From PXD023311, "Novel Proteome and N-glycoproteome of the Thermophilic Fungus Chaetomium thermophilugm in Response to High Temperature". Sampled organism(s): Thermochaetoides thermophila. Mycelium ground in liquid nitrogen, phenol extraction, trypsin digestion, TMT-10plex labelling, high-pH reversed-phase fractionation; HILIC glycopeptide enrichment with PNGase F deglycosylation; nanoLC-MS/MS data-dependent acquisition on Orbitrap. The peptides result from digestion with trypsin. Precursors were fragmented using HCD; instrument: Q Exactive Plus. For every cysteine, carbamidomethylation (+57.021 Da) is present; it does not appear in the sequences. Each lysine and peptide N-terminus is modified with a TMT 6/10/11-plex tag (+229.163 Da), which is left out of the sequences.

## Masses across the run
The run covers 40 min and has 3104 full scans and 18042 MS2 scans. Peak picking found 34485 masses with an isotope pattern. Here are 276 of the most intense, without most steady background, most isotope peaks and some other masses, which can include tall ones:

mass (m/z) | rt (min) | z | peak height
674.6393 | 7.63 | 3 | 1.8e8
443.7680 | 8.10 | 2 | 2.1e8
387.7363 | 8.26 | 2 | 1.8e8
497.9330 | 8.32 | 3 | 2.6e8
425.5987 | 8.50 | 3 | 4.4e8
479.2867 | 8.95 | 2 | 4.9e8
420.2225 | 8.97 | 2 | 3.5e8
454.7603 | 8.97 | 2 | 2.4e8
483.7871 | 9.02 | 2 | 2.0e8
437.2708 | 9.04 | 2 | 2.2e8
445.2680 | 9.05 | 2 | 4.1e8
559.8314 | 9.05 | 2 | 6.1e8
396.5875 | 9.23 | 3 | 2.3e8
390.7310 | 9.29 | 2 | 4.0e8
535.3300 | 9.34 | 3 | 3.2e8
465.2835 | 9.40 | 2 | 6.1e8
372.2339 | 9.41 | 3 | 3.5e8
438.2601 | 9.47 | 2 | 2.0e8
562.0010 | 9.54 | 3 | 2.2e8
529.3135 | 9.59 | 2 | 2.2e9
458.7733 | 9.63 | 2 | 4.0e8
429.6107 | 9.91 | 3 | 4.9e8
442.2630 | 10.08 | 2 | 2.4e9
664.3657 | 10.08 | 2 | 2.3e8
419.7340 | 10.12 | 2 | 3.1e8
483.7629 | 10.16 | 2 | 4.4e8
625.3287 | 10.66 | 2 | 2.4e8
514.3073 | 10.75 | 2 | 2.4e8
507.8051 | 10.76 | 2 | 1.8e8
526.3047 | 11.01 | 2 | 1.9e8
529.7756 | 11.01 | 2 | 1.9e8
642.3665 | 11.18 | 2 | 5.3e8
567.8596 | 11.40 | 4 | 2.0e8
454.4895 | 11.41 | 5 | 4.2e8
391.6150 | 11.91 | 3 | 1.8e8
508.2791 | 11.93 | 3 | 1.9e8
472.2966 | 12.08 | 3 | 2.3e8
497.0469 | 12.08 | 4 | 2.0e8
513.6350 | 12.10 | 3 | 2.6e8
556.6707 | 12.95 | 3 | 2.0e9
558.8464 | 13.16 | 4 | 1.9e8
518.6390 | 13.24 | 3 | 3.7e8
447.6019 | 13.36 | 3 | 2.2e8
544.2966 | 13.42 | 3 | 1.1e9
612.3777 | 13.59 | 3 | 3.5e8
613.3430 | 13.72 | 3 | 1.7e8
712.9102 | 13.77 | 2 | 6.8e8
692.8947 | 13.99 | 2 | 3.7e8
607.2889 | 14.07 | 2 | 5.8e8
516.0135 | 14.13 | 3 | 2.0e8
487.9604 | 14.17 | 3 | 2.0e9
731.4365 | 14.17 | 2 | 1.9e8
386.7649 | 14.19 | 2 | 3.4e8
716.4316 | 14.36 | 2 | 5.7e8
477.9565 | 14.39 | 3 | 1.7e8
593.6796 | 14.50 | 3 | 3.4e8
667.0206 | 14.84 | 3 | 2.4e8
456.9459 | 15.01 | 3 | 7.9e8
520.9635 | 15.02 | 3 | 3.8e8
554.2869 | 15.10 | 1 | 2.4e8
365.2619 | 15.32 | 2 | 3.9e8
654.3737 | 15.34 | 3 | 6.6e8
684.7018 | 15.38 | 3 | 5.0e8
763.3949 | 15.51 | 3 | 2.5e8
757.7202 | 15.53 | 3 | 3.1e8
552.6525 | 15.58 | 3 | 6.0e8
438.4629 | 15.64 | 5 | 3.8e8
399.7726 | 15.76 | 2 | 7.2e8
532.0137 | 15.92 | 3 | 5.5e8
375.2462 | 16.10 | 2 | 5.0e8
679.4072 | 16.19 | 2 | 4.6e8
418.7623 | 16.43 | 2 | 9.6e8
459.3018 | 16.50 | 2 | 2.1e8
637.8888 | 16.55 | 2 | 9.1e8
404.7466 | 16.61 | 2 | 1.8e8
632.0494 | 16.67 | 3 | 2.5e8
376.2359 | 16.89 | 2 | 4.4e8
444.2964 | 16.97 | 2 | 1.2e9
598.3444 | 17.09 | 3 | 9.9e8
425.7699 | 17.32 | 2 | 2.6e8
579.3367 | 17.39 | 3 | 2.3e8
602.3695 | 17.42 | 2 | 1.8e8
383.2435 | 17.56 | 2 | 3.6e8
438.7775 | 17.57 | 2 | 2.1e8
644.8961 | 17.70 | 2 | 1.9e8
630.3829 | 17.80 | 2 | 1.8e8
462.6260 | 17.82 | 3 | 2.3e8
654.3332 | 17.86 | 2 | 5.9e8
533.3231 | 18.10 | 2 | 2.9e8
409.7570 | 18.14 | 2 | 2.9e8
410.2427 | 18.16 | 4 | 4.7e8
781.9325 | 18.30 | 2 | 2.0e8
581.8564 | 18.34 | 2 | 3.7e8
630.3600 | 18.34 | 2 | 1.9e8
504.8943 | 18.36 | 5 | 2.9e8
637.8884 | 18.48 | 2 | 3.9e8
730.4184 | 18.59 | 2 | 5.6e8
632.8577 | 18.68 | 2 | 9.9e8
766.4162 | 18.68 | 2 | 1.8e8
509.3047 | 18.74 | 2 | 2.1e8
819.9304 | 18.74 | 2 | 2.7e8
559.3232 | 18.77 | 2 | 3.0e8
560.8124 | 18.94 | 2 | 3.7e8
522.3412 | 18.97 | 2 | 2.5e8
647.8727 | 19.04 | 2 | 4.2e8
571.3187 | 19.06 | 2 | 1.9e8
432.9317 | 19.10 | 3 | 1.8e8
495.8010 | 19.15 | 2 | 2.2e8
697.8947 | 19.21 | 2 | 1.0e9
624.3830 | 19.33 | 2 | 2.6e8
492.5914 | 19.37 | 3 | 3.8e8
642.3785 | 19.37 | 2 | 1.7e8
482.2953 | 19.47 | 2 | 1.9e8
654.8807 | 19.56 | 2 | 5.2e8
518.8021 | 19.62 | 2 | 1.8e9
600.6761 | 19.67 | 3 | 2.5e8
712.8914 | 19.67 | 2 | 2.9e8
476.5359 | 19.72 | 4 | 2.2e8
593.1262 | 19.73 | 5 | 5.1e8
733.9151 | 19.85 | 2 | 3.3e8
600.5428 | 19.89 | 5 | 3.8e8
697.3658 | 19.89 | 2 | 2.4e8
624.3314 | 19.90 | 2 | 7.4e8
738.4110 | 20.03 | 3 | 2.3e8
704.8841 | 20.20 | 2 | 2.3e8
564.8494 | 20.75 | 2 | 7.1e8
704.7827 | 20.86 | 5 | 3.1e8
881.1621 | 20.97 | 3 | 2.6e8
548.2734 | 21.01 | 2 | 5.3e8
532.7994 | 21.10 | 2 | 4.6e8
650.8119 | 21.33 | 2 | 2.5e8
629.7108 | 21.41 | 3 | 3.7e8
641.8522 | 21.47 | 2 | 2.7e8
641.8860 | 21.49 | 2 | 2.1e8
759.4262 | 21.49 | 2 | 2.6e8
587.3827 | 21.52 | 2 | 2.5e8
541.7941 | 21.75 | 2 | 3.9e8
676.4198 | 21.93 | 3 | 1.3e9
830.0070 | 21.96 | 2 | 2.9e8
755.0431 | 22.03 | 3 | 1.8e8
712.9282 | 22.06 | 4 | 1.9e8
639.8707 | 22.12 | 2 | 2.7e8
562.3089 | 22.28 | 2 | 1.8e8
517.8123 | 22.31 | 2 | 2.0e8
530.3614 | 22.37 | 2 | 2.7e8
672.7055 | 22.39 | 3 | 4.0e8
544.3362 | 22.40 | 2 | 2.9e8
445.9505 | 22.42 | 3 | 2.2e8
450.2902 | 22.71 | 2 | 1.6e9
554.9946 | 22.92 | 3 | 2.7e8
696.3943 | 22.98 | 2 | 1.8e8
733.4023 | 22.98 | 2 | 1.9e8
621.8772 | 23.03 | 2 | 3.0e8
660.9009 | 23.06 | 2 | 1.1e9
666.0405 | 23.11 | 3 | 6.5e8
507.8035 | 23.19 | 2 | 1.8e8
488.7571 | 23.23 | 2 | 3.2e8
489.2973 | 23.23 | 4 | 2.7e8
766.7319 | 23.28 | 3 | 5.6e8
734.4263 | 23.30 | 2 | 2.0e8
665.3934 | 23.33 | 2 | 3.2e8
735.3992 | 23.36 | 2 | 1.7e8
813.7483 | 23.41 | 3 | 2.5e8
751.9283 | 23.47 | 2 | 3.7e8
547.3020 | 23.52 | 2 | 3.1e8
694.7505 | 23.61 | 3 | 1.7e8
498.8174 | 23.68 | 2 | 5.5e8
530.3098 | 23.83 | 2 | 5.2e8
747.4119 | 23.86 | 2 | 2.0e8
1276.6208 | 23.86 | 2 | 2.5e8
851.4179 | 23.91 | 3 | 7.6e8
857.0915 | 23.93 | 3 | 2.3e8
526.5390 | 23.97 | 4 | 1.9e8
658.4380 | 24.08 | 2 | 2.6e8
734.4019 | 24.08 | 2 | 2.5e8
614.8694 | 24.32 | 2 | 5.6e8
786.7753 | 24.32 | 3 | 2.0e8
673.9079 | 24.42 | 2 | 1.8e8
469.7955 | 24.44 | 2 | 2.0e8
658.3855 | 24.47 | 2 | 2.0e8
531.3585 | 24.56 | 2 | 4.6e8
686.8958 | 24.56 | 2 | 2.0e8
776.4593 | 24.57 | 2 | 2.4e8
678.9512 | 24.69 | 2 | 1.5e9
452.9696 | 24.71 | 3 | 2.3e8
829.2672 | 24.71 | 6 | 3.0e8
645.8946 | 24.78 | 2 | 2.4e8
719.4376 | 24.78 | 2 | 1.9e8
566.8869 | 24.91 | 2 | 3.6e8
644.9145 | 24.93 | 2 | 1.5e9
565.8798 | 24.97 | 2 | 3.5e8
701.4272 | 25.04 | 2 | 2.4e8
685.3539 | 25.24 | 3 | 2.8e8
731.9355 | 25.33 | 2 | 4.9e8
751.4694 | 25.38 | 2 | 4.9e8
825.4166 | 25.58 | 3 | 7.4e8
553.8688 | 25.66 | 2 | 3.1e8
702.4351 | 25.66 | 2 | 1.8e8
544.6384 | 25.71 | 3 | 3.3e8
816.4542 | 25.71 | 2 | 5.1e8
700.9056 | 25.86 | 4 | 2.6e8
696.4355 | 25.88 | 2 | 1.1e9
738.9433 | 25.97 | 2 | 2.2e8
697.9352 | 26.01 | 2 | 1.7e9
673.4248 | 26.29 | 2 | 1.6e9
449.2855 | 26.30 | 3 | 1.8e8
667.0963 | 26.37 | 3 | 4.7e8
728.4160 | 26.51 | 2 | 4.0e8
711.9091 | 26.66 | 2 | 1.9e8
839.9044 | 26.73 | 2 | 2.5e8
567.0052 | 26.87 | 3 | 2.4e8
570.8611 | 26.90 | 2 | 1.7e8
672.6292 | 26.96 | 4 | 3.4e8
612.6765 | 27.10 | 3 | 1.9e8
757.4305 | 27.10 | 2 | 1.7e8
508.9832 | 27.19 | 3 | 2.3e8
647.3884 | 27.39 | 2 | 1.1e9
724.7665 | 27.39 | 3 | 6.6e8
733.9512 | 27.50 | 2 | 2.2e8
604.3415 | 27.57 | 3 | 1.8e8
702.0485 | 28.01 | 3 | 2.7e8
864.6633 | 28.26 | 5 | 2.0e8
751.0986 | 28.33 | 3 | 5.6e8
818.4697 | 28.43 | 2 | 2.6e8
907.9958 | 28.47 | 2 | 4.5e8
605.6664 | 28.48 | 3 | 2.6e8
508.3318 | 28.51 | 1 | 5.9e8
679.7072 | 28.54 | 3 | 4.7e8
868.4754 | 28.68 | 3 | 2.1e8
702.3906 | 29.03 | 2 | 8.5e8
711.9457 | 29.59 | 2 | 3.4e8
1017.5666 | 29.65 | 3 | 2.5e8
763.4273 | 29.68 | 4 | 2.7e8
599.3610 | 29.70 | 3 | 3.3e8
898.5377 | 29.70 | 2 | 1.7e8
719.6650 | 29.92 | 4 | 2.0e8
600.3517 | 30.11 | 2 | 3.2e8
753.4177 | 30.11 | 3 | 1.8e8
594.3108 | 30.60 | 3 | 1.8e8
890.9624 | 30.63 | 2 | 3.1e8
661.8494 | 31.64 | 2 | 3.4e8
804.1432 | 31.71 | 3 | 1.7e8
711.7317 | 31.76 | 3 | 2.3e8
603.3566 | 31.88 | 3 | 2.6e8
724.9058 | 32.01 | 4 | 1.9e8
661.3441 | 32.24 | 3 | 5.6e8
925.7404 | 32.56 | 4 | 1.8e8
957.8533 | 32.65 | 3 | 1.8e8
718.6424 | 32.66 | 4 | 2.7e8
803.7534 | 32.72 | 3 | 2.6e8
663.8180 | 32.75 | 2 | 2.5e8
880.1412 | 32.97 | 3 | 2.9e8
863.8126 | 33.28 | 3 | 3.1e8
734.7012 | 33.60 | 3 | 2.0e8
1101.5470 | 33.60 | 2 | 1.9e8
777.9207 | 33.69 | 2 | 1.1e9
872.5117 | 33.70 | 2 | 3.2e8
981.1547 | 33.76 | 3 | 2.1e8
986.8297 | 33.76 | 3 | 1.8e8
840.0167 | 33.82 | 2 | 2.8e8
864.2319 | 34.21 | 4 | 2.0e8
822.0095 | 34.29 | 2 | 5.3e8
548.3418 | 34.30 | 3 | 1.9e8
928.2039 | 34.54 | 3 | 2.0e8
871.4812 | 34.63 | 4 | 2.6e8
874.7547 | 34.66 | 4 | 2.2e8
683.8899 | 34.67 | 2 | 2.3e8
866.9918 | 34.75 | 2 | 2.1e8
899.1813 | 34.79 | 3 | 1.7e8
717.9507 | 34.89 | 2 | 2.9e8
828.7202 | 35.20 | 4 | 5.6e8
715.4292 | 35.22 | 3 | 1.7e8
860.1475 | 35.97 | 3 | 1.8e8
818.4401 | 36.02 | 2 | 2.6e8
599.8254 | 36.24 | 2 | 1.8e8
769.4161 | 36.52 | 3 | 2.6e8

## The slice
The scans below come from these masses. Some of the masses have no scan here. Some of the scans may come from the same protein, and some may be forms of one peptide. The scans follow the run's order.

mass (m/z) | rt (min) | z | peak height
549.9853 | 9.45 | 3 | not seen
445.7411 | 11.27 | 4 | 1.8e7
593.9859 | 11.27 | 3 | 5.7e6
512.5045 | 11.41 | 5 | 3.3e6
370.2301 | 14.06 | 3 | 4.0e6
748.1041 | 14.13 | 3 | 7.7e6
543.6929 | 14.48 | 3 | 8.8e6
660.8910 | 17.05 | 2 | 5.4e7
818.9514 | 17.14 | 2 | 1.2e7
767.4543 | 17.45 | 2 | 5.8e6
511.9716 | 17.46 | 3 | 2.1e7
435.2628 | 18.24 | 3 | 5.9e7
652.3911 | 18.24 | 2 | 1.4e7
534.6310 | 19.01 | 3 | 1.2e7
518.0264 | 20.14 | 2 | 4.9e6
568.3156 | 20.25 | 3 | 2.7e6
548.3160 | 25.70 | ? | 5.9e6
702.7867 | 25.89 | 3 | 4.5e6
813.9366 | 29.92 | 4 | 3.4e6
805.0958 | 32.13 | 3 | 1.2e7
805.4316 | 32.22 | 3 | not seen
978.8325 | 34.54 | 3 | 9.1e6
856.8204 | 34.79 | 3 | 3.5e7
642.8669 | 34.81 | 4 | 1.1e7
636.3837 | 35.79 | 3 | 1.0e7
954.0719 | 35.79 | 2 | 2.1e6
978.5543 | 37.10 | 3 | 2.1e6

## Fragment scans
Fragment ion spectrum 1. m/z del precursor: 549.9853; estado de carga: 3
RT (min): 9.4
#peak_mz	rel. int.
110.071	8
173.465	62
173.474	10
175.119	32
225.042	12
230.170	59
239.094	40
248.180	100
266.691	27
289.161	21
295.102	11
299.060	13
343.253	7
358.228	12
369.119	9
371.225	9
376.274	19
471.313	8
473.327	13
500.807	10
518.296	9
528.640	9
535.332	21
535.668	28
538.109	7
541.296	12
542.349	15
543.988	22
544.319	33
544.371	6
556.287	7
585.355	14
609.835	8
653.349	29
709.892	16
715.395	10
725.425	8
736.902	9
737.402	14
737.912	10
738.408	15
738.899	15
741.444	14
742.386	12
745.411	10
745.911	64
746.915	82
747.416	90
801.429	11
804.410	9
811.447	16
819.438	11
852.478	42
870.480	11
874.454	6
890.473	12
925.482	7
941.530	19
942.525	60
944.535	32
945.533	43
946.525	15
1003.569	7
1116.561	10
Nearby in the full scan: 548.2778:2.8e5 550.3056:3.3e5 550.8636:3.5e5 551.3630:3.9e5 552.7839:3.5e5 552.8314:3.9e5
Identified fragments:
y1	175.119
y2(2+)	266.691
y7	1003.569
y9(2+)	609.835
y10(2+)	653.349
b1	343.253
b6	819.438
b7	890.473
b9	1116.561
y4-17	741.444
y4-17(2+)	371.225
b6-18	801.429
whole tag	230.170
Suggested sequence: LSNTSSAPEKR, probability 99%

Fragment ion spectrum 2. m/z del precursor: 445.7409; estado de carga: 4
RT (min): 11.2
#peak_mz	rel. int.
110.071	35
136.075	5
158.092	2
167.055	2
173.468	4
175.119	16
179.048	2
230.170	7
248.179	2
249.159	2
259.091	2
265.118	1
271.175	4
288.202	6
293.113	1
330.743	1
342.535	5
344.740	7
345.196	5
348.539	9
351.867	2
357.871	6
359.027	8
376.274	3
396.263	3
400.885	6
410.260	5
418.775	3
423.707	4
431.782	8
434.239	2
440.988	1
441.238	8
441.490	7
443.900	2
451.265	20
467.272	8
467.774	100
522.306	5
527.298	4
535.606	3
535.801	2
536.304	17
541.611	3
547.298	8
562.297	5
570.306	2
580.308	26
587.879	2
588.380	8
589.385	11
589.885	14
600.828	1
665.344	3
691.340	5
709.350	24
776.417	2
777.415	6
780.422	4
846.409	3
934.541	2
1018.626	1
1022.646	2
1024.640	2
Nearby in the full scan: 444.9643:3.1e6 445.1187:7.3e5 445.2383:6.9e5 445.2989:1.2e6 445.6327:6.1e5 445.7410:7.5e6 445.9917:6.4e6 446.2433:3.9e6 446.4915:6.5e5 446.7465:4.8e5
Identified fragments:
y1	175.119
y2	288.202
y3	451.265
y4	580.308
y5	709.350
y6	846.409
y6(2+)	423.707
b2(2+)	344.740
b3(2+)	410.260
b4	934.541
b4(2+)	467.774
b5(2+)	536.304
b5(3+)	357.871
b6(2+)	600.828
b6(3+)	400.885
b7(2+)	665.344
b7(3+)	443.900
y1-17	158.092
y2-17	271.175
y3-17	434.239
y4-18	562.297
y5-18	691.340
b5-18(2+)	527.298
parent-18(4+)	441.238
internal EE	259.091
internal EY-28	265.118
internal EY	293.113
Imm-H	110.071
Imm-Y	136.075
whole tag	230.170
parent-18(4+) isotope	441.490
Suggested sequence: TKMDHEEYIR, probability 99%

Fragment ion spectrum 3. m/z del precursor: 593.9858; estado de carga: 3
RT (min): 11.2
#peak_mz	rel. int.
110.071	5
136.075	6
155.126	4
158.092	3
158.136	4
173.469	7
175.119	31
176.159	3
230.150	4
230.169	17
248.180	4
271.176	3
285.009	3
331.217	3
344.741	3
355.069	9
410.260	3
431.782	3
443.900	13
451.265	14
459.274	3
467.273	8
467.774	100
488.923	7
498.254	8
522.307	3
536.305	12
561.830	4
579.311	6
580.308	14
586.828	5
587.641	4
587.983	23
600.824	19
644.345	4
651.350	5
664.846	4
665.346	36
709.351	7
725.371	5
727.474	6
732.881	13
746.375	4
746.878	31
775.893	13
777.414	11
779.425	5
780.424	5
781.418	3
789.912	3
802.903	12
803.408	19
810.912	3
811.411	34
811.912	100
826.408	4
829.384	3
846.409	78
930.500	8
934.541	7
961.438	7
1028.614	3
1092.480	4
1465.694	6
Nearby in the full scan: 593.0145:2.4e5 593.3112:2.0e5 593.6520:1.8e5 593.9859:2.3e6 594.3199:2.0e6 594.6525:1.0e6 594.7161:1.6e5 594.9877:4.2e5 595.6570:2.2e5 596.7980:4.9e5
Same neutral mass as scan 2, at another charge and at about the same time. Recurring here: that scan's b5(2+), b6(2+), b7(2+), y1, y3, y4, y5 and y6.
Identified fragments:
y1	175.119
y3	451.265
y4	580.308
y5	709.351
y6	846.409
y7	961.438
y8	1092.480
y9(2+)	725.371
b1	331.217
b2(2+)	344.741
b3(2+)	410.260
b4	934.541
b4(2+)	467.774
b5(2+)	536.305
b6(2+)	600.824
b7(2+)	665.346
b8(2+)	746.878
y1-17	158.092
y2-17	271.176
y6-17	829.384
parent-18(3+)	587.983
Imm-H	110.071
Imm-Y	136.075
whole tag	230.169
Suggested sequence: TKMDHEEYIR, probability 99%

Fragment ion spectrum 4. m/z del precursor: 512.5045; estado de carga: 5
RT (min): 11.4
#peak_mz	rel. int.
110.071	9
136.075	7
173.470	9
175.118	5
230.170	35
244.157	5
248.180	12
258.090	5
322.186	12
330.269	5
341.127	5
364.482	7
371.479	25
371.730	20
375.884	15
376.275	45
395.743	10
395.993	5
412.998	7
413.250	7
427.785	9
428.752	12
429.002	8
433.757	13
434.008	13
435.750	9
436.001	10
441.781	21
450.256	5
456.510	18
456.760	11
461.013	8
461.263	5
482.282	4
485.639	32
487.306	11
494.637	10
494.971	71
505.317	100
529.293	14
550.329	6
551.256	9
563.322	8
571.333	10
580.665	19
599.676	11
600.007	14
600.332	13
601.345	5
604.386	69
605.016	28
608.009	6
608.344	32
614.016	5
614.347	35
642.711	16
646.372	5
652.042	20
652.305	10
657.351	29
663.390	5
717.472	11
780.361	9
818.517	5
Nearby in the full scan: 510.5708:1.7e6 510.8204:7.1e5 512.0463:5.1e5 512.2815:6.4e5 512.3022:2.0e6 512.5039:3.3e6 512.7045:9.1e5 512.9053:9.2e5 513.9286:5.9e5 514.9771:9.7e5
Identified fragments:
y1	376.275
y2	505.317
y3	604.386
y4	717.472
y5	818.517
b4(2+)	441.781
b6(2+)	563.322
b6(3+)	375.884
b7(3+)	494.971
b9(3+)	580.665
b10(3+)	614.347
b11(3+)	652.042
y2-18	487.306
y2-18(2+)	244.157
internal PC	258.090
Imm-H	110.071
whole tag	230.170
Suggested sequence: KTGHENKPCTLVEK as its M+1 isotope, probability 99%

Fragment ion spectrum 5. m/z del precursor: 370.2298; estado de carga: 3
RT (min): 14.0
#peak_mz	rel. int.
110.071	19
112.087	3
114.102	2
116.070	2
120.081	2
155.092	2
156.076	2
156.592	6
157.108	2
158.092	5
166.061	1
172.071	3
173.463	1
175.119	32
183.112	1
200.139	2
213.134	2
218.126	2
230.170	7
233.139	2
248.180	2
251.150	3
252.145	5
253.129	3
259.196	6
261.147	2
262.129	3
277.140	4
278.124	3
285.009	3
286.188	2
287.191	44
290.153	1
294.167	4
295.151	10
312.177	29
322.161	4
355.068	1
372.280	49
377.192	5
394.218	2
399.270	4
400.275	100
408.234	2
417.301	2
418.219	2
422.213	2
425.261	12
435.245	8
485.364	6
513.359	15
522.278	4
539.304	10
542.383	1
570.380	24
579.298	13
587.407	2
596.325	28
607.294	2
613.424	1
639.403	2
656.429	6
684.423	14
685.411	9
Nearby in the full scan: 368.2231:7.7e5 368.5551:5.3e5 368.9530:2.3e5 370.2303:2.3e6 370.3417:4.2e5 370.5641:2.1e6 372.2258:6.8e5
Identified fragments:
y1	175.119
y2	312.177
y2(2+)	156.592
y3	425.261
y3(2+)	213.134
y4	539.304
y5	596.325
b1	287.191
b2	400.275
b3	513.359
b4	570.380
b5	684.423
y1-18	157.108
y1-17	158.092
y2-18	294.167
y2-17	295.151
y3-17	408.234
y4-17	522.278
y5-17	579.298
y5-17(2+)	290.153
a1	259.196
a2	372.280
a3	485.364
a4	542.383
a5	656.429
internal GN	172.071
internal IH	251.150
internal GNIH	422.213
Imm-H	110.071
Imm-R-17	112.087
whole tag	230.170
Suggested sequence: GLIGNIHR, probability 99%

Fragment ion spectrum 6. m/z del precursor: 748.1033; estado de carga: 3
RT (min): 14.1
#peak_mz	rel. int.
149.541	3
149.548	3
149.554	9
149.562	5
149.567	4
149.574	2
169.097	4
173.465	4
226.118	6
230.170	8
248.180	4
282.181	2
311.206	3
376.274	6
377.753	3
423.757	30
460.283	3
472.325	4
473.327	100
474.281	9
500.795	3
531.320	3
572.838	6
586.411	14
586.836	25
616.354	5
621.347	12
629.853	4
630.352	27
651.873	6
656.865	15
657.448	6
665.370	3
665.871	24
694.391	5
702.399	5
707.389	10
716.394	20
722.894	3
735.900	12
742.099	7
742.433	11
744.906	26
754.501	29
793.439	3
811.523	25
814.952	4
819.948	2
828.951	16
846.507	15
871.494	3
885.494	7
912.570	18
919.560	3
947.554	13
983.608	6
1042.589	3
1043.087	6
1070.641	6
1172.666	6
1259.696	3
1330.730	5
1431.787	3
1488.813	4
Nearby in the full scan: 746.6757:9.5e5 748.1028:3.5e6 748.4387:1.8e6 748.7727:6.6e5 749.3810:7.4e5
Identified fragments:
y1	376.274
y2	473.327
y3	586.411
y4	657.448
y5	754.501
y5(2+)	377.753
y6	811.523
y7	912.570
y8	983.608
y9	1070.641
b4	846.507
b4(2+)	423.757
b5	947.554
b5(2+)	474.281
b7	1172.666
b7(2+)	586.836
b8	1259.696
b8(2+)	630.352
b9	1330.730
b9(2+)	665.871
b10	1431.787
b10(2+)	716.394
b11	1488.813
b11(2+)	744.906
b12(2+)	793.439
b13(2+)	828.951
b14(2+)	885.494
b8-18(2+)	621.347
b9-18(2+)	656.865
b10-18(2+)	707.389
b11-18(2+)	735.900
b13-18(2+)	819.948
a5	919.560
parent-18(3+)	742.099
parent-17(3+)	742.433
internal PA	169.097
internal PQ	226.118
internal PAL	282.181
whole tag	230.170
Suggested sequence: KGSDTPQSATGPALPK, probability 99%

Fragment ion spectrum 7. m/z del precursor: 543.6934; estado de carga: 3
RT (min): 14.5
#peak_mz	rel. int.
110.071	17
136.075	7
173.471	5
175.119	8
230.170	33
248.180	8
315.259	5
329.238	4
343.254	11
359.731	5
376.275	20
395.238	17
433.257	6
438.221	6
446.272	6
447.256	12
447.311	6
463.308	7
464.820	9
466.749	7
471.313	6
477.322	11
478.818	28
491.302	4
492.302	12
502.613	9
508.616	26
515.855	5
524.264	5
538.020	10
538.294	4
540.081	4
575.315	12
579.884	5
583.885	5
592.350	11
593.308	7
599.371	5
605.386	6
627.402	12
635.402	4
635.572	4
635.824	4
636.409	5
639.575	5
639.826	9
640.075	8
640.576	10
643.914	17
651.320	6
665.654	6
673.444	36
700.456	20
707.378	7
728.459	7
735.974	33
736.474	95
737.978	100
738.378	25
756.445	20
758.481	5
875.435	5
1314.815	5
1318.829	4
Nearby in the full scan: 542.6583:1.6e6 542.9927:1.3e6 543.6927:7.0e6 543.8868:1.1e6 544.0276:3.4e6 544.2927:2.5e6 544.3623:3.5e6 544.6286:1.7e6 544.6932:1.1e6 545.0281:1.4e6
Identified fragments:
y1	376.275
y2	463.308
y4	673.444
y5(2+)	515.855
y6(2+)	579.884
y7(2+)	643.914
b1	343.254
b2	471.313
b3	599.371
b4(2+)	478.818
b6(2+)	583.885
b7(2+)	627.402
y7-17(2+)	635.402
a1	315.259
parent-17(3+)	538.020
whole tag	230.170
Suggested sequence: LQQKPLSK, probability 99%
Looks chimeric with: IVGQEHYEVATR/3 at m/z 544.30, with y1 175.119, y4 446.272, y5 575.315, y6 738.378, b5 756.445, y7 875.435

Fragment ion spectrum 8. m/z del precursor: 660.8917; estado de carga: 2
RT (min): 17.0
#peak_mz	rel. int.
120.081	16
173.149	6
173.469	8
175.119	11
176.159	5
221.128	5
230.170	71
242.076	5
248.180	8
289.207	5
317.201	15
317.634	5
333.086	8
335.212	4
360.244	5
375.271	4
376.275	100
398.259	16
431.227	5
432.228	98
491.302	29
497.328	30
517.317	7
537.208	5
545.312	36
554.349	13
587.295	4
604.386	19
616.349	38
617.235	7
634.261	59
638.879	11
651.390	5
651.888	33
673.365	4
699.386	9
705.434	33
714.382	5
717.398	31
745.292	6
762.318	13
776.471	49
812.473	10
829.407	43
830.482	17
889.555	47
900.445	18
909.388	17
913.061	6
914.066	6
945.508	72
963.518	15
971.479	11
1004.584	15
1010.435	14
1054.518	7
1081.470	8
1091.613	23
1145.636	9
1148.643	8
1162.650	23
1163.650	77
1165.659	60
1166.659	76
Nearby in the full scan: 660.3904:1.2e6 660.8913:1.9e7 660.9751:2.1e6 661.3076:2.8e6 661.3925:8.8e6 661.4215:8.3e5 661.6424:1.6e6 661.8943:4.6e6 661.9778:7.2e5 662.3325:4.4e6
Identified fragments:
y1	376.275
y2	491.302
y3	604.386
y4	705.434
y5	776.471
y6	889.555
y7	1004.584
b1	317.201
b2	432.228
b3	545.312
b4	616.349
b5	717.398
b6	830.482
b7	945.508
b5-18	699.386
b6-18	812.473
a1	289.207
a3	517.317
parent-18(2+)	651.888
whole tag	230.170
Suggested sequence: SDIATIDK, probability 99%

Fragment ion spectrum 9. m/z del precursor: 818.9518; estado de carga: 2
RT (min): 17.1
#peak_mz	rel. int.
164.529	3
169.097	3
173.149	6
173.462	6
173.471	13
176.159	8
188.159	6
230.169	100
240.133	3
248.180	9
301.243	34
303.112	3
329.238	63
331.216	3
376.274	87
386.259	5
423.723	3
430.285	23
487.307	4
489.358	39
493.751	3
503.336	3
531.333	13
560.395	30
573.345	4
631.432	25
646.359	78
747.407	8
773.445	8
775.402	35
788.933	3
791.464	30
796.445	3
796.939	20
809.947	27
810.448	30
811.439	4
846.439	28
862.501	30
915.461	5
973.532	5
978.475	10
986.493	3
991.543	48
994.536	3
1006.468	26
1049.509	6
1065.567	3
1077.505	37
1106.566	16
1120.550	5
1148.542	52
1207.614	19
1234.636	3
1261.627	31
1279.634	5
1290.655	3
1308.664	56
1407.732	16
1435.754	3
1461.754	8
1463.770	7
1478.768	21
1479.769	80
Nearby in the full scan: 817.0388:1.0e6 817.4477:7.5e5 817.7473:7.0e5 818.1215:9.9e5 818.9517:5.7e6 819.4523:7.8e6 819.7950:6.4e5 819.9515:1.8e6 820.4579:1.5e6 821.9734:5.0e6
Identified fragments:
y1	376.274
y2	489.358
y3	560.395
y4	631.432
y5	791.464
y6	862.501
y7	991.543
y8	1106.566
y9	1207.614
y10	1308.664
b1	329.238
b2	430.285
b3	531.333
b4	646.359
b5	775.402
b6	846.439
b7	1006.468
b8	1077.505
b9	1148.542
b10	1261.627
y7-18	973.532
y10-18	1290.655
a1	301.243
a3	503.336
a5	747.407
a7	978.475
a8	1049.509
a9	1120.550
parent-18(2+)	809.947
internal ACA	303.112
whole tag	230.169
parent-18(2+) isotope	810.448
Suggested sequence: VTTDEACAAIK, probability 99%

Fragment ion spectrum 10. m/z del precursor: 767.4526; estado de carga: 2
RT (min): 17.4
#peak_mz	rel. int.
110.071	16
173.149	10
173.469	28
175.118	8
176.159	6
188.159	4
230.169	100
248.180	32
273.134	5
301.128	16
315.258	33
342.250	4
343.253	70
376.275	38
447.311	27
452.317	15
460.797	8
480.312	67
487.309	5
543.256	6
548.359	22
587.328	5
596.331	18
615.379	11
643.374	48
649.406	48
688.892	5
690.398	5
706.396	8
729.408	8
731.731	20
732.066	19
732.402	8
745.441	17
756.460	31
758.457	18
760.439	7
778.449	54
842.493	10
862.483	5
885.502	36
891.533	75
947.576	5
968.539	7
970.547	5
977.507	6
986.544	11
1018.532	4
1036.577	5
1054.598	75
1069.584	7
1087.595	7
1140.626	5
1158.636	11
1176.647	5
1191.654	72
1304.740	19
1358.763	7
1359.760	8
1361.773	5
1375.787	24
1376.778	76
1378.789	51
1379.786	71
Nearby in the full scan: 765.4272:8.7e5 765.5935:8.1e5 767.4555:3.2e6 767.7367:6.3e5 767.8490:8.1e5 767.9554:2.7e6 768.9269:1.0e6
Identified fragments:
y1	376.275
y2	447.311
y3	548.359
y4	649.406
y5	778.449
y6	891.533
y7	1054.598
y8	1191.654
y8(2+)	596.331
b1	343.253
b2	480.312
b3	643.374
b4	756.460
b5	885.502
b6	986.544
b7	1087.595
b8	1158.636
y5-18	760.439
y7-18	1036.577
y8-18(2+)	587.328
b6-18	968.539
b7-18	1069.584
b8-18	1140.626
a1	315.258
a2	452.317
a3	615.379
internal HY-28	273.134
internal HY	301.128
internal HYLE	543.256
Imm-H	110.071
whole tag	230.169
Suggested sequence: LHYLETTAK, probability 99%

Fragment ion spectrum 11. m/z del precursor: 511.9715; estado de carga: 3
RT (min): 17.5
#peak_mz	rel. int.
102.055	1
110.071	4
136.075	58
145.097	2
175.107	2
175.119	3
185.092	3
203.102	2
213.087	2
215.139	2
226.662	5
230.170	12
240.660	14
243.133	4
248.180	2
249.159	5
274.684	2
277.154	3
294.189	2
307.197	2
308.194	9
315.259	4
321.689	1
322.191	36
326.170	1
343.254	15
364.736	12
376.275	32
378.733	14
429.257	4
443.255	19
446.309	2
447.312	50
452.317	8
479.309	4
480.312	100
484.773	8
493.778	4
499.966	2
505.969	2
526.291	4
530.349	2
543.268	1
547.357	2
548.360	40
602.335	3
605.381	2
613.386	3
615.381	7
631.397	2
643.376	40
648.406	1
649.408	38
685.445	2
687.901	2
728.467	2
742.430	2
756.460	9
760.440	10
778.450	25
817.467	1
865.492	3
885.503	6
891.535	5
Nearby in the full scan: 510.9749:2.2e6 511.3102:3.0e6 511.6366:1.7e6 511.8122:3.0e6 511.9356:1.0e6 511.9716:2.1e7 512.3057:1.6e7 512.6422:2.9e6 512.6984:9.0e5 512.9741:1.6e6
Same neutral mass as scan 10, in a different charge state and at about the same time. Recurring here: scan 10's b4, b5, y1, y2, y3, y4, y5 and y6.
Identified fragments:
y1	376.275
y2	447.312
y3	548.360
y3(2+)	274.684
y4	649.408
y5	778.450
y6	891.535
b1	343.254
b2	480.312
b2(2+)	240.660
b3	643.376
b3(2+)	322.191
b4	756.460
b4(2+)	378.733
b5	885.503
b5(2+)	443.255
b6(2+)	493.778
y3-18	530.349
y4-18	631.397
y5-18	760.440
b6-18(2+)	484.773
a1	315.259
a2	452.317
a3	615.381
a4	728.467
parent-18(3+)	505.969
internal TT-28	175.107
internal TT-18	185.092
internal TT	203.102
internal LE-28	215.139
internal LE	243.133
internal YL-28	249.159
internal YL	277.154
Imm-E	102.055
Imm-H	110.071
Imm-Y	136.075
whole tag	230.170
Suggested sequence: LHYLETTAK, probability 99%

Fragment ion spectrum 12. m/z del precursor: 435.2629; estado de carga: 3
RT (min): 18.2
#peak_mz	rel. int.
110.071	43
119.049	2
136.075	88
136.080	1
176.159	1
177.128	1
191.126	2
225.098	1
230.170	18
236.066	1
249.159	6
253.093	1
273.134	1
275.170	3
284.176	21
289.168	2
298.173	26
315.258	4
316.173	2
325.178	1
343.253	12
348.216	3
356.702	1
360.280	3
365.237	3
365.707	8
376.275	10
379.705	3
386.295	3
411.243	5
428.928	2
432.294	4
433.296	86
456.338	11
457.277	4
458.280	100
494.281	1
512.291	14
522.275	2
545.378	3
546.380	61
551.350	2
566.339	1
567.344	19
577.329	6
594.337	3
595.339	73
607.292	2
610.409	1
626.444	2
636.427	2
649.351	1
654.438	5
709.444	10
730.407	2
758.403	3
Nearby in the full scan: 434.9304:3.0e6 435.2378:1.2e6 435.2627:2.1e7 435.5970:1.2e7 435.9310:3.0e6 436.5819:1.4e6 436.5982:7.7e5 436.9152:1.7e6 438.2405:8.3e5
Identified fragments:
y1	376.275
y2	433.296
y3	546.380
y4	709.444
b1	343.253
b2	458.280
b3	595.339
b3(2+)	298.173
b4	758.403
b4(2+)	379.705
b3-18	577.329
b3-18(2+)	289.168
a1	315.258
a3	567.344
a4	730.407
internal DH-28	225.098
internal DH	253.093
Imm-H	110.071
Imm-Y	136.075
whole tag	230.170
Suggested sequence: IDHYLGK, probability 99%

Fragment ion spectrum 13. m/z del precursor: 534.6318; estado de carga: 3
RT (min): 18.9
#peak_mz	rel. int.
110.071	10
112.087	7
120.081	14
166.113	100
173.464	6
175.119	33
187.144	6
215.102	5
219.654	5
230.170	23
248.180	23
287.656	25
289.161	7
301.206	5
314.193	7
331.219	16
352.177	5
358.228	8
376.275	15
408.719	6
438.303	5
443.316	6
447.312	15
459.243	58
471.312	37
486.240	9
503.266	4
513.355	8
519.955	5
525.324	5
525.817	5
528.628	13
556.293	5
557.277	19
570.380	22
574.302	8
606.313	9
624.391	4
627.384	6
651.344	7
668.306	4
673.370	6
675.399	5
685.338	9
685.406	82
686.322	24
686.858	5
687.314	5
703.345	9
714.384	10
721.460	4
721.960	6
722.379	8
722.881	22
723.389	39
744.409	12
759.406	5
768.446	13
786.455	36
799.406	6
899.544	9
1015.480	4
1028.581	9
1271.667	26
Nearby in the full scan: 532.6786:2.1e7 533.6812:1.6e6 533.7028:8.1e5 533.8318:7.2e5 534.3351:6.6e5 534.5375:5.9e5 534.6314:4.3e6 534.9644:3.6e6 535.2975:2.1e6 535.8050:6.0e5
Identified fragments:
y1	175.119
y2	331.219
y2(2+)	166.113
y4	503.266
y5	574.302
y5(2+)	287.656
y6	703.345
y6(2+)	352.177
y7(2+)	408.719
y8(2+)	459.243
y12(2+)	651.344
b1	301.206
b2	358.228
b3	471.312
b4	570.380
b5	685.406
b6	786.455
b7	899.544
b8	1028.581
b11	1271.667
b12(2+)	714.384
y2-17	314.193
y4-17	486.240
y5-18	556.293
y5-17	557.277
y6-18	685.338
y6-17	686.322
y7-17	799.406
y9-17	1015.480
b6-18	768.446
a3	443.316
parent-18(3+)	528.628
internal VD	215.102
Imm-R-17	112.087
whole tag	230.170
Suggested sequence: AGIVDTLEAGDRR, probability 99%

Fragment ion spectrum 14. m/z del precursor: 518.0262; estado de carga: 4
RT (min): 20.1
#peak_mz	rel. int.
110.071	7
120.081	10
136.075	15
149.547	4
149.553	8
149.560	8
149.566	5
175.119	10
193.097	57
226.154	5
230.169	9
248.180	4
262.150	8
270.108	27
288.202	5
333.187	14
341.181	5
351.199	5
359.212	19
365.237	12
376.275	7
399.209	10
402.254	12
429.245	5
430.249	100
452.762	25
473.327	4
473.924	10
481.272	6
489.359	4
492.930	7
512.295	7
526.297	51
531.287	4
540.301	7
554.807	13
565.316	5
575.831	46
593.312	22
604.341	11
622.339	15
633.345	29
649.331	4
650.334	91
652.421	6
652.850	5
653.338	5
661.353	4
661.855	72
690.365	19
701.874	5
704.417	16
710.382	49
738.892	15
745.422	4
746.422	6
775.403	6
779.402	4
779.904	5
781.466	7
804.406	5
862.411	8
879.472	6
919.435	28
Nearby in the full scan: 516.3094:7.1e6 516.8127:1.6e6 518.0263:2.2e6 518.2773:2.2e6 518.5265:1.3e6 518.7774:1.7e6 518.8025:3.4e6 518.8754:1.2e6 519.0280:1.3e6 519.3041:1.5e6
Identified fragments: no ion series assigned
Suggested sequence: not identified

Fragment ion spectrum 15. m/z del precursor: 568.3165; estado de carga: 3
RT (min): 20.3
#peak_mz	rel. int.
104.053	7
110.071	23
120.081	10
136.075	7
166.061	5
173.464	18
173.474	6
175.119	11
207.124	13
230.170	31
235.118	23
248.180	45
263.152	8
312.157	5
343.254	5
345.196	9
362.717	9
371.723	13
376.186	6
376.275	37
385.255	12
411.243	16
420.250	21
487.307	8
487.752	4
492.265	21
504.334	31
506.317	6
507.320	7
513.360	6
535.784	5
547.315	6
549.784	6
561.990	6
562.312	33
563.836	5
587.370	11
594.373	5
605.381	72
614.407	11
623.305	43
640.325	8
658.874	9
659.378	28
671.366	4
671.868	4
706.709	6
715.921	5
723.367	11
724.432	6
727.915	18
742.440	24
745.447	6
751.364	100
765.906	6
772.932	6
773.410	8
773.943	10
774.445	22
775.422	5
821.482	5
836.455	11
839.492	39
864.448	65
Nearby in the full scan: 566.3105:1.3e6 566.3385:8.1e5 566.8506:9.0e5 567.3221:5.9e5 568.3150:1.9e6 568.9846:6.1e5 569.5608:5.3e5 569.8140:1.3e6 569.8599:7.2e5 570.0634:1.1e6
Identified fragments:
y1	376.275
y2	504.334
y3	605.381
y4	742.440
y4(2+)	371.723
y5	839.492
y5(2+)	420.250
b1	345.196
b2	492.265
b3	623.305
b4	751.364
b5	864.448
b7(2+)	549.784
y2-17	487.307
y3-18	587.370
y4-18	724.432
y4-18(2+)	362.717
y5-18	821.482
y5-18(2+)	411.243
y9-17(2+)	671.366
a4	723.367
a5	836.455
parent-18(3+)	562.312
internal PH-28	207.124
internal PH	235.118
Imm-M	104.053
Imm-H	110.071
Imm-F	120.081
whole tag	230.170
y9-17(2+) isotope	671.868
Suggested sequence: DFMQLPHTQK, probability 99%

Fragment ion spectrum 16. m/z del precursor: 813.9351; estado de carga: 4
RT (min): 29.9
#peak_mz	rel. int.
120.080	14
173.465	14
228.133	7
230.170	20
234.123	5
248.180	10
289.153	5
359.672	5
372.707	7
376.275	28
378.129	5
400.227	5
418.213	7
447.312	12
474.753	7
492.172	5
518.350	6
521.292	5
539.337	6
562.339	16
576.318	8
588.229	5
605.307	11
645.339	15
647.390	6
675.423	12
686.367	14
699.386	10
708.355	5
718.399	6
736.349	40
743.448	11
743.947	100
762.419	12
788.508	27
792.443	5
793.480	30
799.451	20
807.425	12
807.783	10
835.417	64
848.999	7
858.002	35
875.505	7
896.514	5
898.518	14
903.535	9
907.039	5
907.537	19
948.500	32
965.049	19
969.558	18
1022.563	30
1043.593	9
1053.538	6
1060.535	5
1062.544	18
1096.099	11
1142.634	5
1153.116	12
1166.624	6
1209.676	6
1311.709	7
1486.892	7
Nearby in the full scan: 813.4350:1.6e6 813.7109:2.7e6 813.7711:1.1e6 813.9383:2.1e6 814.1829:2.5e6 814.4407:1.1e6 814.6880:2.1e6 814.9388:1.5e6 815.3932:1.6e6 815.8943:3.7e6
Identified fragments: no ion series assigned
Suggested sequence: not identified

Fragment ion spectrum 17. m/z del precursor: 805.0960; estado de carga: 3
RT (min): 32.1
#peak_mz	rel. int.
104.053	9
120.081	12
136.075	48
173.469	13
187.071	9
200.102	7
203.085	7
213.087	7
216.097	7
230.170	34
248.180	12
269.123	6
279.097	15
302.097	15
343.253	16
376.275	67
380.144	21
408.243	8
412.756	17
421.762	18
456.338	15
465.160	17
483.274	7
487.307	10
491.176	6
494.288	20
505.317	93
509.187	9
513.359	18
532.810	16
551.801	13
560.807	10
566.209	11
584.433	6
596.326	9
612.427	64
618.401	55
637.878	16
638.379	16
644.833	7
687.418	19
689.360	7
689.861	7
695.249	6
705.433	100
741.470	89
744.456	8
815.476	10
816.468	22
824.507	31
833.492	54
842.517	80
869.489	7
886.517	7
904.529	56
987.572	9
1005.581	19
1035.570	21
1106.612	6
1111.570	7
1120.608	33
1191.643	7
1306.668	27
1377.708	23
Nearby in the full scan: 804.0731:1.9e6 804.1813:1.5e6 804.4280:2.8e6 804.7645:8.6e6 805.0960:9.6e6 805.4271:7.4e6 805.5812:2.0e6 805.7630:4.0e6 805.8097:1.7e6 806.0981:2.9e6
Identified fragments:
y1	376.275
y2	505.317
y3	618.401
y4	705.433
y5	833.492
y6	904.529
y7	1035.570
y8	1106.612
b1	343.253
b2	456.338
b3	513.359
b4	612.427
b5	741.470
b6	842.517
b7	1005.581
b8	1120.608
b9	1191.643
b10	1306.668
b11	1377.708
y2-18	487.307
y4-18	687.418
y5-18	815.476
y5-17	816.468
y5-18(2+)	408.243
y6-18	886.517
b6-18	824.507
b7-18	987.572
a4	584.433
internal DA	187.071
internal AQ	200.102
internal AM	203.085
internal QS	216.097
internal YD	279.097
internal DAD	302.097
internal TYD	380.144
internal YDAD	465.160
internal ETYD	509.187
Imm-M	104.053
Imm-Y	136.075
whole tag	230.170
Suggested sequence: IIGVETYDADAMAQSLEK as its M+1 isotope, probability 99%

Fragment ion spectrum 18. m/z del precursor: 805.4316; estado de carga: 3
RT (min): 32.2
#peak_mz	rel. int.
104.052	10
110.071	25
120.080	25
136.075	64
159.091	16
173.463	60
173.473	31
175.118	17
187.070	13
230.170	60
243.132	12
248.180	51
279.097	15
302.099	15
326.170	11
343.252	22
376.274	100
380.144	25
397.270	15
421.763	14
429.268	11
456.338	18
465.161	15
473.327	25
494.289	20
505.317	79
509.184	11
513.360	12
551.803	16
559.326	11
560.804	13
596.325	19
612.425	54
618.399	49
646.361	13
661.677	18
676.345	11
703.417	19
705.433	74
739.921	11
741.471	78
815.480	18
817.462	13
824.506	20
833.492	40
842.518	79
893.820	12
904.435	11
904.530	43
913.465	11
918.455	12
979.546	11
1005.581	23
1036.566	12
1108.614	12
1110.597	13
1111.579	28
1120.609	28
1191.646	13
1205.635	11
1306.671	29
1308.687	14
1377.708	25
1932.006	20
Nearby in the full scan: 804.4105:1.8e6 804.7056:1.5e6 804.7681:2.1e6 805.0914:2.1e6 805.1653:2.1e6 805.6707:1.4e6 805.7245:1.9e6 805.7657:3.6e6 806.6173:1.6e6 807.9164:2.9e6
Identified fragments:
y1	376.274
y2	505.317
y3	618.399
y4	705.433
y5	833.492
y6	904.530
b1	343.252
b2	456.338
b3	513.360
b4	612.425
b5	741.471
b6	842.518
b7	1005.581
b8	1120.609
b9	1191.646
b10	1306.671
b11	1377.708
y5-18	815.480
b6-18	824.506
internal DA	187.070
internal LE	243.132
internal YD	279.097
internal DAD	302.099
internal TYD	380.144
internal YDAD	465.161
internal ETYD	509.184
Imm-M	104.052
Imm-Y	136.075
whole tag	230.170
Suggested sequence: IIGVETYDADAMAQSLEK as its M+2 isotope, probability 99%

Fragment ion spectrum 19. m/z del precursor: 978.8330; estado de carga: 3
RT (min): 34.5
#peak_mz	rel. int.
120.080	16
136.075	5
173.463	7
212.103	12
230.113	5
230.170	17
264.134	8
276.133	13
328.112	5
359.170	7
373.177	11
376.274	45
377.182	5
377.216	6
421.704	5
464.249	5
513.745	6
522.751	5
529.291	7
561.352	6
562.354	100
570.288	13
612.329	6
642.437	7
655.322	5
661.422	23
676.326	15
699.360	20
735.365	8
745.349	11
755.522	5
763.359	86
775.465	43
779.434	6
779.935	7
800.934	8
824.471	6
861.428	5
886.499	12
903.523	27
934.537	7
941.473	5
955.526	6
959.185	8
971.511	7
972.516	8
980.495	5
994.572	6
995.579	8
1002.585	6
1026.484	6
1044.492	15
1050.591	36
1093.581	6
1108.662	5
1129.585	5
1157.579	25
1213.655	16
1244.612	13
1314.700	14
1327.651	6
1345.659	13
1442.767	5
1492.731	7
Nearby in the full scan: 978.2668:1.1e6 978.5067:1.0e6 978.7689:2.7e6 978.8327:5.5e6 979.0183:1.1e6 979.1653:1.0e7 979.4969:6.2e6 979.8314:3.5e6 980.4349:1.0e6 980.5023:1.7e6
Identified fragments:
y1	376.274
y2	562.354
y3	661.422
y4	775.465
y5	903.523
y6	1050.591
y7	1213.655
y8	1314.700
y9	1442.767
b3	529.291
b4	676.326
b5	763.359
b8	1044.492
b9	1157.579
b10	1244.612
b11	1345.659
b12	1492.731
y5-17	886.499
b4-64	612.329
b5-64	699.360
b5-18	745.349
b8-64	980.495
b8-18	1026.484
b9-64	1093.581
b11-18	1327.651
a5	735.365
a9	1129.585
internal QT-18	212.103
internal QT	230.113
internal FQ	276.133
internal TFQ-18	359.170
internal TFQ	377.182
Imm-F	120.080
Imm-Y	136.075
whole tag	230.170
Suggested sequence: GQNM(+15.99)SPPSLSTFQTYFQNVWK, probability 99%

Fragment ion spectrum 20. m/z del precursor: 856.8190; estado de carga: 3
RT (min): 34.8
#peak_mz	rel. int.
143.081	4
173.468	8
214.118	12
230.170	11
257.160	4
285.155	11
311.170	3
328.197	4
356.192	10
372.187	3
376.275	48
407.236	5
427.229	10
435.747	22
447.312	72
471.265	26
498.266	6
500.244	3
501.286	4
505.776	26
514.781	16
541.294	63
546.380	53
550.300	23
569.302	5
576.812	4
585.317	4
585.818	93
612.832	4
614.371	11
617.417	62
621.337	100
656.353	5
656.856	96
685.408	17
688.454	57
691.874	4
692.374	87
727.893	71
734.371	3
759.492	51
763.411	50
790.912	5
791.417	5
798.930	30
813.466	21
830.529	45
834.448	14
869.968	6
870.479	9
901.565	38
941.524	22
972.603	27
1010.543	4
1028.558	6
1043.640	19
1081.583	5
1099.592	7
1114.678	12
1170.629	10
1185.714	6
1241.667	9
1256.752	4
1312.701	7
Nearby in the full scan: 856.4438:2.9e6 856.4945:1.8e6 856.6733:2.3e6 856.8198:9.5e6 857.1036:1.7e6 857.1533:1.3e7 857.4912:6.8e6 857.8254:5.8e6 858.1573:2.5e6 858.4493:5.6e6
Identified fragments:
y1	376.275
y2	447.312
y3	546.380
y4	617.417
y5	688.454
y6	759.492
y7	830.529
y8	901.565
y9	972.603
y10	1043.640
y11	1114.678
y12	1185.714
y13	1256.752
b3	501.286
b4	614.371
b5	685.408
b6	813.466
b7	870.479
b8	941.524
b9	1028.558
b10	1099.592
b11	1170.629
b12	1241.667
b13	1312.701
b9-18	1010.543
b10-18	1081.583
internal AA	143.081
internal AAA	214.118
internal AAAA	285.155
whole tag	230.170
Suggested sequence: AEALAQGASAAAAAAAAAAAAAAVAK, probability 99%

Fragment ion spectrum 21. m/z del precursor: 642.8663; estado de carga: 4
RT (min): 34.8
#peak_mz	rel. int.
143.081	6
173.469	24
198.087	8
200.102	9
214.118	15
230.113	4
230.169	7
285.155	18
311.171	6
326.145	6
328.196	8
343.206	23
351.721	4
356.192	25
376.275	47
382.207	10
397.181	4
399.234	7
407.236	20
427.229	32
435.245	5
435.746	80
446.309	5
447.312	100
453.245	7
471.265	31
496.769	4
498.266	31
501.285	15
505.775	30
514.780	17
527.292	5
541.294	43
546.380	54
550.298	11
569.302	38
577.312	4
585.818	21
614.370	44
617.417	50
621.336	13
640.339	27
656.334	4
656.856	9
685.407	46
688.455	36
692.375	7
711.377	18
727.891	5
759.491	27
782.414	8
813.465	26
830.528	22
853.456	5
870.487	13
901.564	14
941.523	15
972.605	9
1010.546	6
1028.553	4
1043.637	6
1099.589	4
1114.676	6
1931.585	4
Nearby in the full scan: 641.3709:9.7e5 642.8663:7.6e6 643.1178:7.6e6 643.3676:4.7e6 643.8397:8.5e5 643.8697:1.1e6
Same neutral mass as scan 20, at another charge and at about the same time. Recurring here: that scan's y4, y5, y6, y7, y8, y9, y10 and y11.
Identified fragments:
y1	376.275
y2	447.312
y3	546.380
y4	617.417
y5	688.455
y6	759.491
y7	830.528
y8	901.564
y9	972.605
y10	1043.637
y11	1114.676
b3	501.285
b4	614.370
b5	685.407
b6	813.465
b7	870.487
b8	941.523
b9	1028.553
b10	1099.589
b7-17	853.456
b9-18	1010.546
internal AA	143.081
internal AQ	200.102
internal AAA	214.118
internal ASA	230.113
internal AAAA	285.155
whole tag	230.169
Suggested sequence: AEALAQGASAAAAAAAAAAAAAAVAK, probability 99%

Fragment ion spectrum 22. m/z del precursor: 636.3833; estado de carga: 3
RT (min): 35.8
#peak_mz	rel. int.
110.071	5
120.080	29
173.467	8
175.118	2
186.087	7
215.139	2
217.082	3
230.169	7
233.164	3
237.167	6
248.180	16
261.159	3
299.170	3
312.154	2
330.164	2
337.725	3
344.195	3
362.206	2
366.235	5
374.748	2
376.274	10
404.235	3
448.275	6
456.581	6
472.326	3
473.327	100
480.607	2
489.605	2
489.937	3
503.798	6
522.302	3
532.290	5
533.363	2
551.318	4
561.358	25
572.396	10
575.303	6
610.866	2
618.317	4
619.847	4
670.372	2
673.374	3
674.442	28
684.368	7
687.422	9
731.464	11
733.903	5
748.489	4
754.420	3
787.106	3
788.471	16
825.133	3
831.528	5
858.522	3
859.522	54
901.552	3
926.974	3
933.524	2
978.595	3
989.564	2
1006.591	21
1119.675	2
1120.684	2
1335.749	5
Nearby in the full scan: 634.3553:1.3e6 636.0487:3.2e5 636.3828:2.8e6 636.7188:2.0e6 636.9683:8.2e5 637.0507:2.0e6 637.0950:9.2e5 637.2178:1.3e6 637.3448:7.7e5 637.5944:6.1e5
Identified fragments:
y1	376.274
y2	473.327
y2(2+)	237.167
y3	572.396
y4	687.422
y5	788.471
y6	901.552
b2	448.275
b3	561.358
b4	674.442
b5	731.464
b6	859.522
b7	1006.591
b8	1119.675
b10	1335.749
b7-17	989.564
a3	533.363
a6	831.528
a7	978.595
internal GQ	186.087
internal LT	215.139
internal TD	217.082
internal FL-28	233.164
internal FL	261.159
internal IGQ	299.170
internal DVP	312.154
internal LTD	330.164
internal FLT-18	344.195
internal FLT	362.206
Imm-F	120.080
whole tag	230.169
b8 isotope	1120.684
Suggested sequence: FAIIGQFLTDVPK, probability 99%

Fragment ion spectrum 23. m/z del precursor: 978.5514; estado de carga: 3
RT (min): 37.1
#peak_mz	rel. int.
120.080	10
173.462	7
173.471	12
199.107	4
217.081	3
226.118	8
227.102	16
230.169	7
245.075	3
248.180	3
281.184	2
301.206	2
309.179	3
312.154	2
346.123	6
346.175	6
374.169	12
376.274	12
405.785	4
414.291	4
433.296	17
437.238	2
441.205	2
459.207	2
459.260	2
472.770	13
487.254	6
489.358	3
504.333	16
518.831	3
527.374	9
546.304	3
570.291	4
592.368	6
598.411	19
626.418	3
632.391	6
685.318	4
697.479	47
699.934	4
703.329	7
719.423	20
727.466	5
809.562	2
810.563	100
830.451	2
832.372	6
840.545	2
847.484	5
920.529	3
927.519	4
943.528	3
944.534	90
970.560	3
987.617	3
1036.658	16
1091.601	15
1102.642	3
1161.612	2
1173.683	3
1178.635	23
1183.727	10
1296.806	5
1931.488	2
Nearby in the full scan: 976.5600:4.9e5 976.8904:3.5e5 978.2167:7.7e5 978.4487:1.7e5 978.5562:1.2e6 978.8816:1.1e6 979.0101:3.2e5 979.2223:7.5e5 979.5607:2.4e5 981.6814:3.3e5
Identified fragments:
y1	376.274
y2	433.296
y3	504.333
y4	632.391
y5	719.423
y6	847.484
y7	944.534
y7(2+)	472.770
y8	1091.601
y8(2+)	546.304
y9	1178.635
b1	301.206
b2	414.291
b3	527.374
b4	598.411
b5	697.479
b6	810.563
b8	1036.658
b9	1183.727
b10	1296.806
y6-17	830.451
y9-17	1161.612
internal PE-28	199.107
internal TD	217.081
internal PQ	226.118
internal PE	227.102
internal DE	245.075
internal TDE	346.123
internal PEF	374.169
internal PQSQ	441.205
internal LTDE	459.207
internal LPEF	487.254
internal PEFLTD	703.329
Imm-F	120.080
whole tag	230.169
Suggested sequence: ALIAVLPEFLTDEISFPQSQAGK as its M+1 isotope, probability 99%

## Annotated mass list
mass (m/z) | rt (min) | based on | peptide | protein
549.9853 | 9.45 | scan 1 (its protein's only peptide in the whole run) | LSNTSSAPEKR | Monopolin complex subunit Csm1/Pcs1 C-terminal domain-containing protein (G0S653) (rests on one peptide)
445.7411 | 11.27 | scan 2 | TKMDHEEYIR | Glucose-6-phosphate 1-dehydrogenase (G0SCL4)
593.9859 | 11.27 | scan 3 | TKMDHEEYIR | Glucose-6-phosphate 1-dehydrogenase (G0SCL4)
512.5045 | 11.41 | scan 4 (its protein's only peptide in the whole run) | KTGHENKPCTLVEK as its M+1 isotope | non-specific serine/threonine protein kinase (G0S4Q9) (rests on one peptide)
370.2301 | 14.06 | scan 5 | GLIGNIHR | Nucleolar protein 2 (G0SHQ0)
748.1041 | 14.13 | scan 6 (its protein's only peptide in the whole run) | KGSDTPQSATGPALPK | non-specific serine/threonine protein kinase (G0S4Q9) (rests on one peptide)
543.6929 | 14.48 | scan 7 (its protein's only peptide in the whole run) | LQQKPLSK | Putative RNA splicing factor (G0S0H6) (rests on one peptide)
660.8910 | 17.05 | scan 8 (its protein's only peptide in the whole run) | SDIATIDK | Autophagy-related protein (G0RY09) (rests on one peptide)
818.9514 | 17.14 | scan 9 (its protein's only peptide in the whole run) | VTTDEACAAIK | Threonine dehydratase (G0SAX5) (rests on one peptide)
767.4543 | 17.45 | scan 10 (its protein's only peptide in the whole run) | LHYLETTAK | Uncharacterized protein (G0RZI1) (rests on one peptide)
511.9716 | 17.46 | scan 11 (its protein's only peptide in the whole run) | LHYLETTAK | Uncharacterized protein (G0RZI1) (rests on one peptide)
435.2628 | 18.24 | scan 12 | IDHYLGK | Glucose-6-phosphate 1-dehydrogenase (G0SCL4)
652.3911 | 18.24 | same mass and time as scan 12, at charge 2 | IDHYLGK | Glucose-6-phosphate 1-dehydrogenase (G0SCL4)
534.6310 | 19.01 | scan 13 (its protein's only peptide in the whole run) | AGIVDTLEAGDRR | Nucleobase, nucleoside, nucleotide kinase-like protein (G0SEA6) (rests on one peptide)
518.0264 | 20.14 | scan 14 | no label | -
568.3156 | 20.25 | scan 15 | DFMQLPHTQK | Nucleolar protein 2 (G0SHQ0)
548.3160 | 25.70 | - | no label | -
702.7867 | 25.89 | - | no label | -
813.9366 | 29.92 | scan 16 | no label | -
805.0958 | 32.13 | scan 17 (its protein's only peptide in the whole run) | IIGVETYDADAMAQSLEK as its M+1 isotope | Threonine dehydratase (G0SAX5) (rests on one peptide)
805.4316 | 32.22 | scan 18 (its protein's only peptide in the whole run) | IIGVETYDADAMAQSLEK as its M+2 isotope | Threonine dehydratase (G0SAX5) (rests on one peptide)
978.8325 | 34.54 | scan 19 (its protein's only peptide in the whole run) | GQNM(+15.99)SPPSLSTFQTYFQNVWK | ATP synthase-like protein (G0SCT4) (rests on one peptide)
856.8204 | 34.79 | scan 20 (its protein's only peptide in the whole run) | AEALAQGASAAAAAAAAAAAAAAVAK | C2H2-type domain-containing protein (G0SA95) (rests on one peptide)
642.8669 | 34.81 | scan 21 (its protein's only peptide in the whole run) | AEALAQGASAAAAAAAAAAAAAAVAK | C2H2-type domain-containing protein (G0SA95) (rests on one peptide)
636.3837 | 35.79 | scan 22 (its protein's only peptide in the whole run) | FAIIGQFLTDVPK | Sulfite reductase [NADPH] subunit beta (G0S4A2) (rests on one peptide)
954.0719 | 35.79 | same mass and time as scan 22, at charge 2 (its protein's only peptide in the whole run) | FAIIGQFLTDVPK | Sulfite reductase [NADPH] subunit beta (G0S4A2) (rests on one peptide)
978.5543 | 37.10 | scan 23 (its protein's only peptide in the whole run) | ALIAVLPEFLTDEISFPQSQAGK as its M+1 isotope | Monopolin complex subunit Csm1/Pcs1 C-terminal domain-containing protein (G0S653) (rests on one peptide)

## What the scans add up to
- Scans 1 and 23: 2 peptides of Monopolin complex subunit Csm1/Pcs1 C-terminal domain-containing protein (CTHT_0034220, G0S653, Chaetomium thermophilum). These scans cover residues 54-64 and 447-469 of its 485 residues.
- Scans 2, 3 and 12: 2 peptides of Glucose-6-phosphate 1-dehydrogenase (CTHT_0057650, G0SCL4, Chaetomium thermophilum). These scans cover residues 58-67 and 186-192 of its 576 residues.
- Scans 4 and 6: 2 peptides of non-specific serine/threonine protein kinase (CTHT_0023200, G0S4Q9, Chaetomium thermophilum). These scans cover residues 81-96 and 173-186 of its 472 residues.
- Scans 5 and 15: 2 peptides of Nucleolar protein 2 (CTHT_0072950, G0SHQ0, Chaetomium thermophilum). These scans cover residues 420-427 and 479-488 of its 751 residues.
- Scans 9, 17 and 18: 2 peptides of Threonine dehydratase (CTHT_0048140, G0SAX5, Chaetomium thermophilum). These scans cover residues 271-288 and 327-337 of its 583 residues.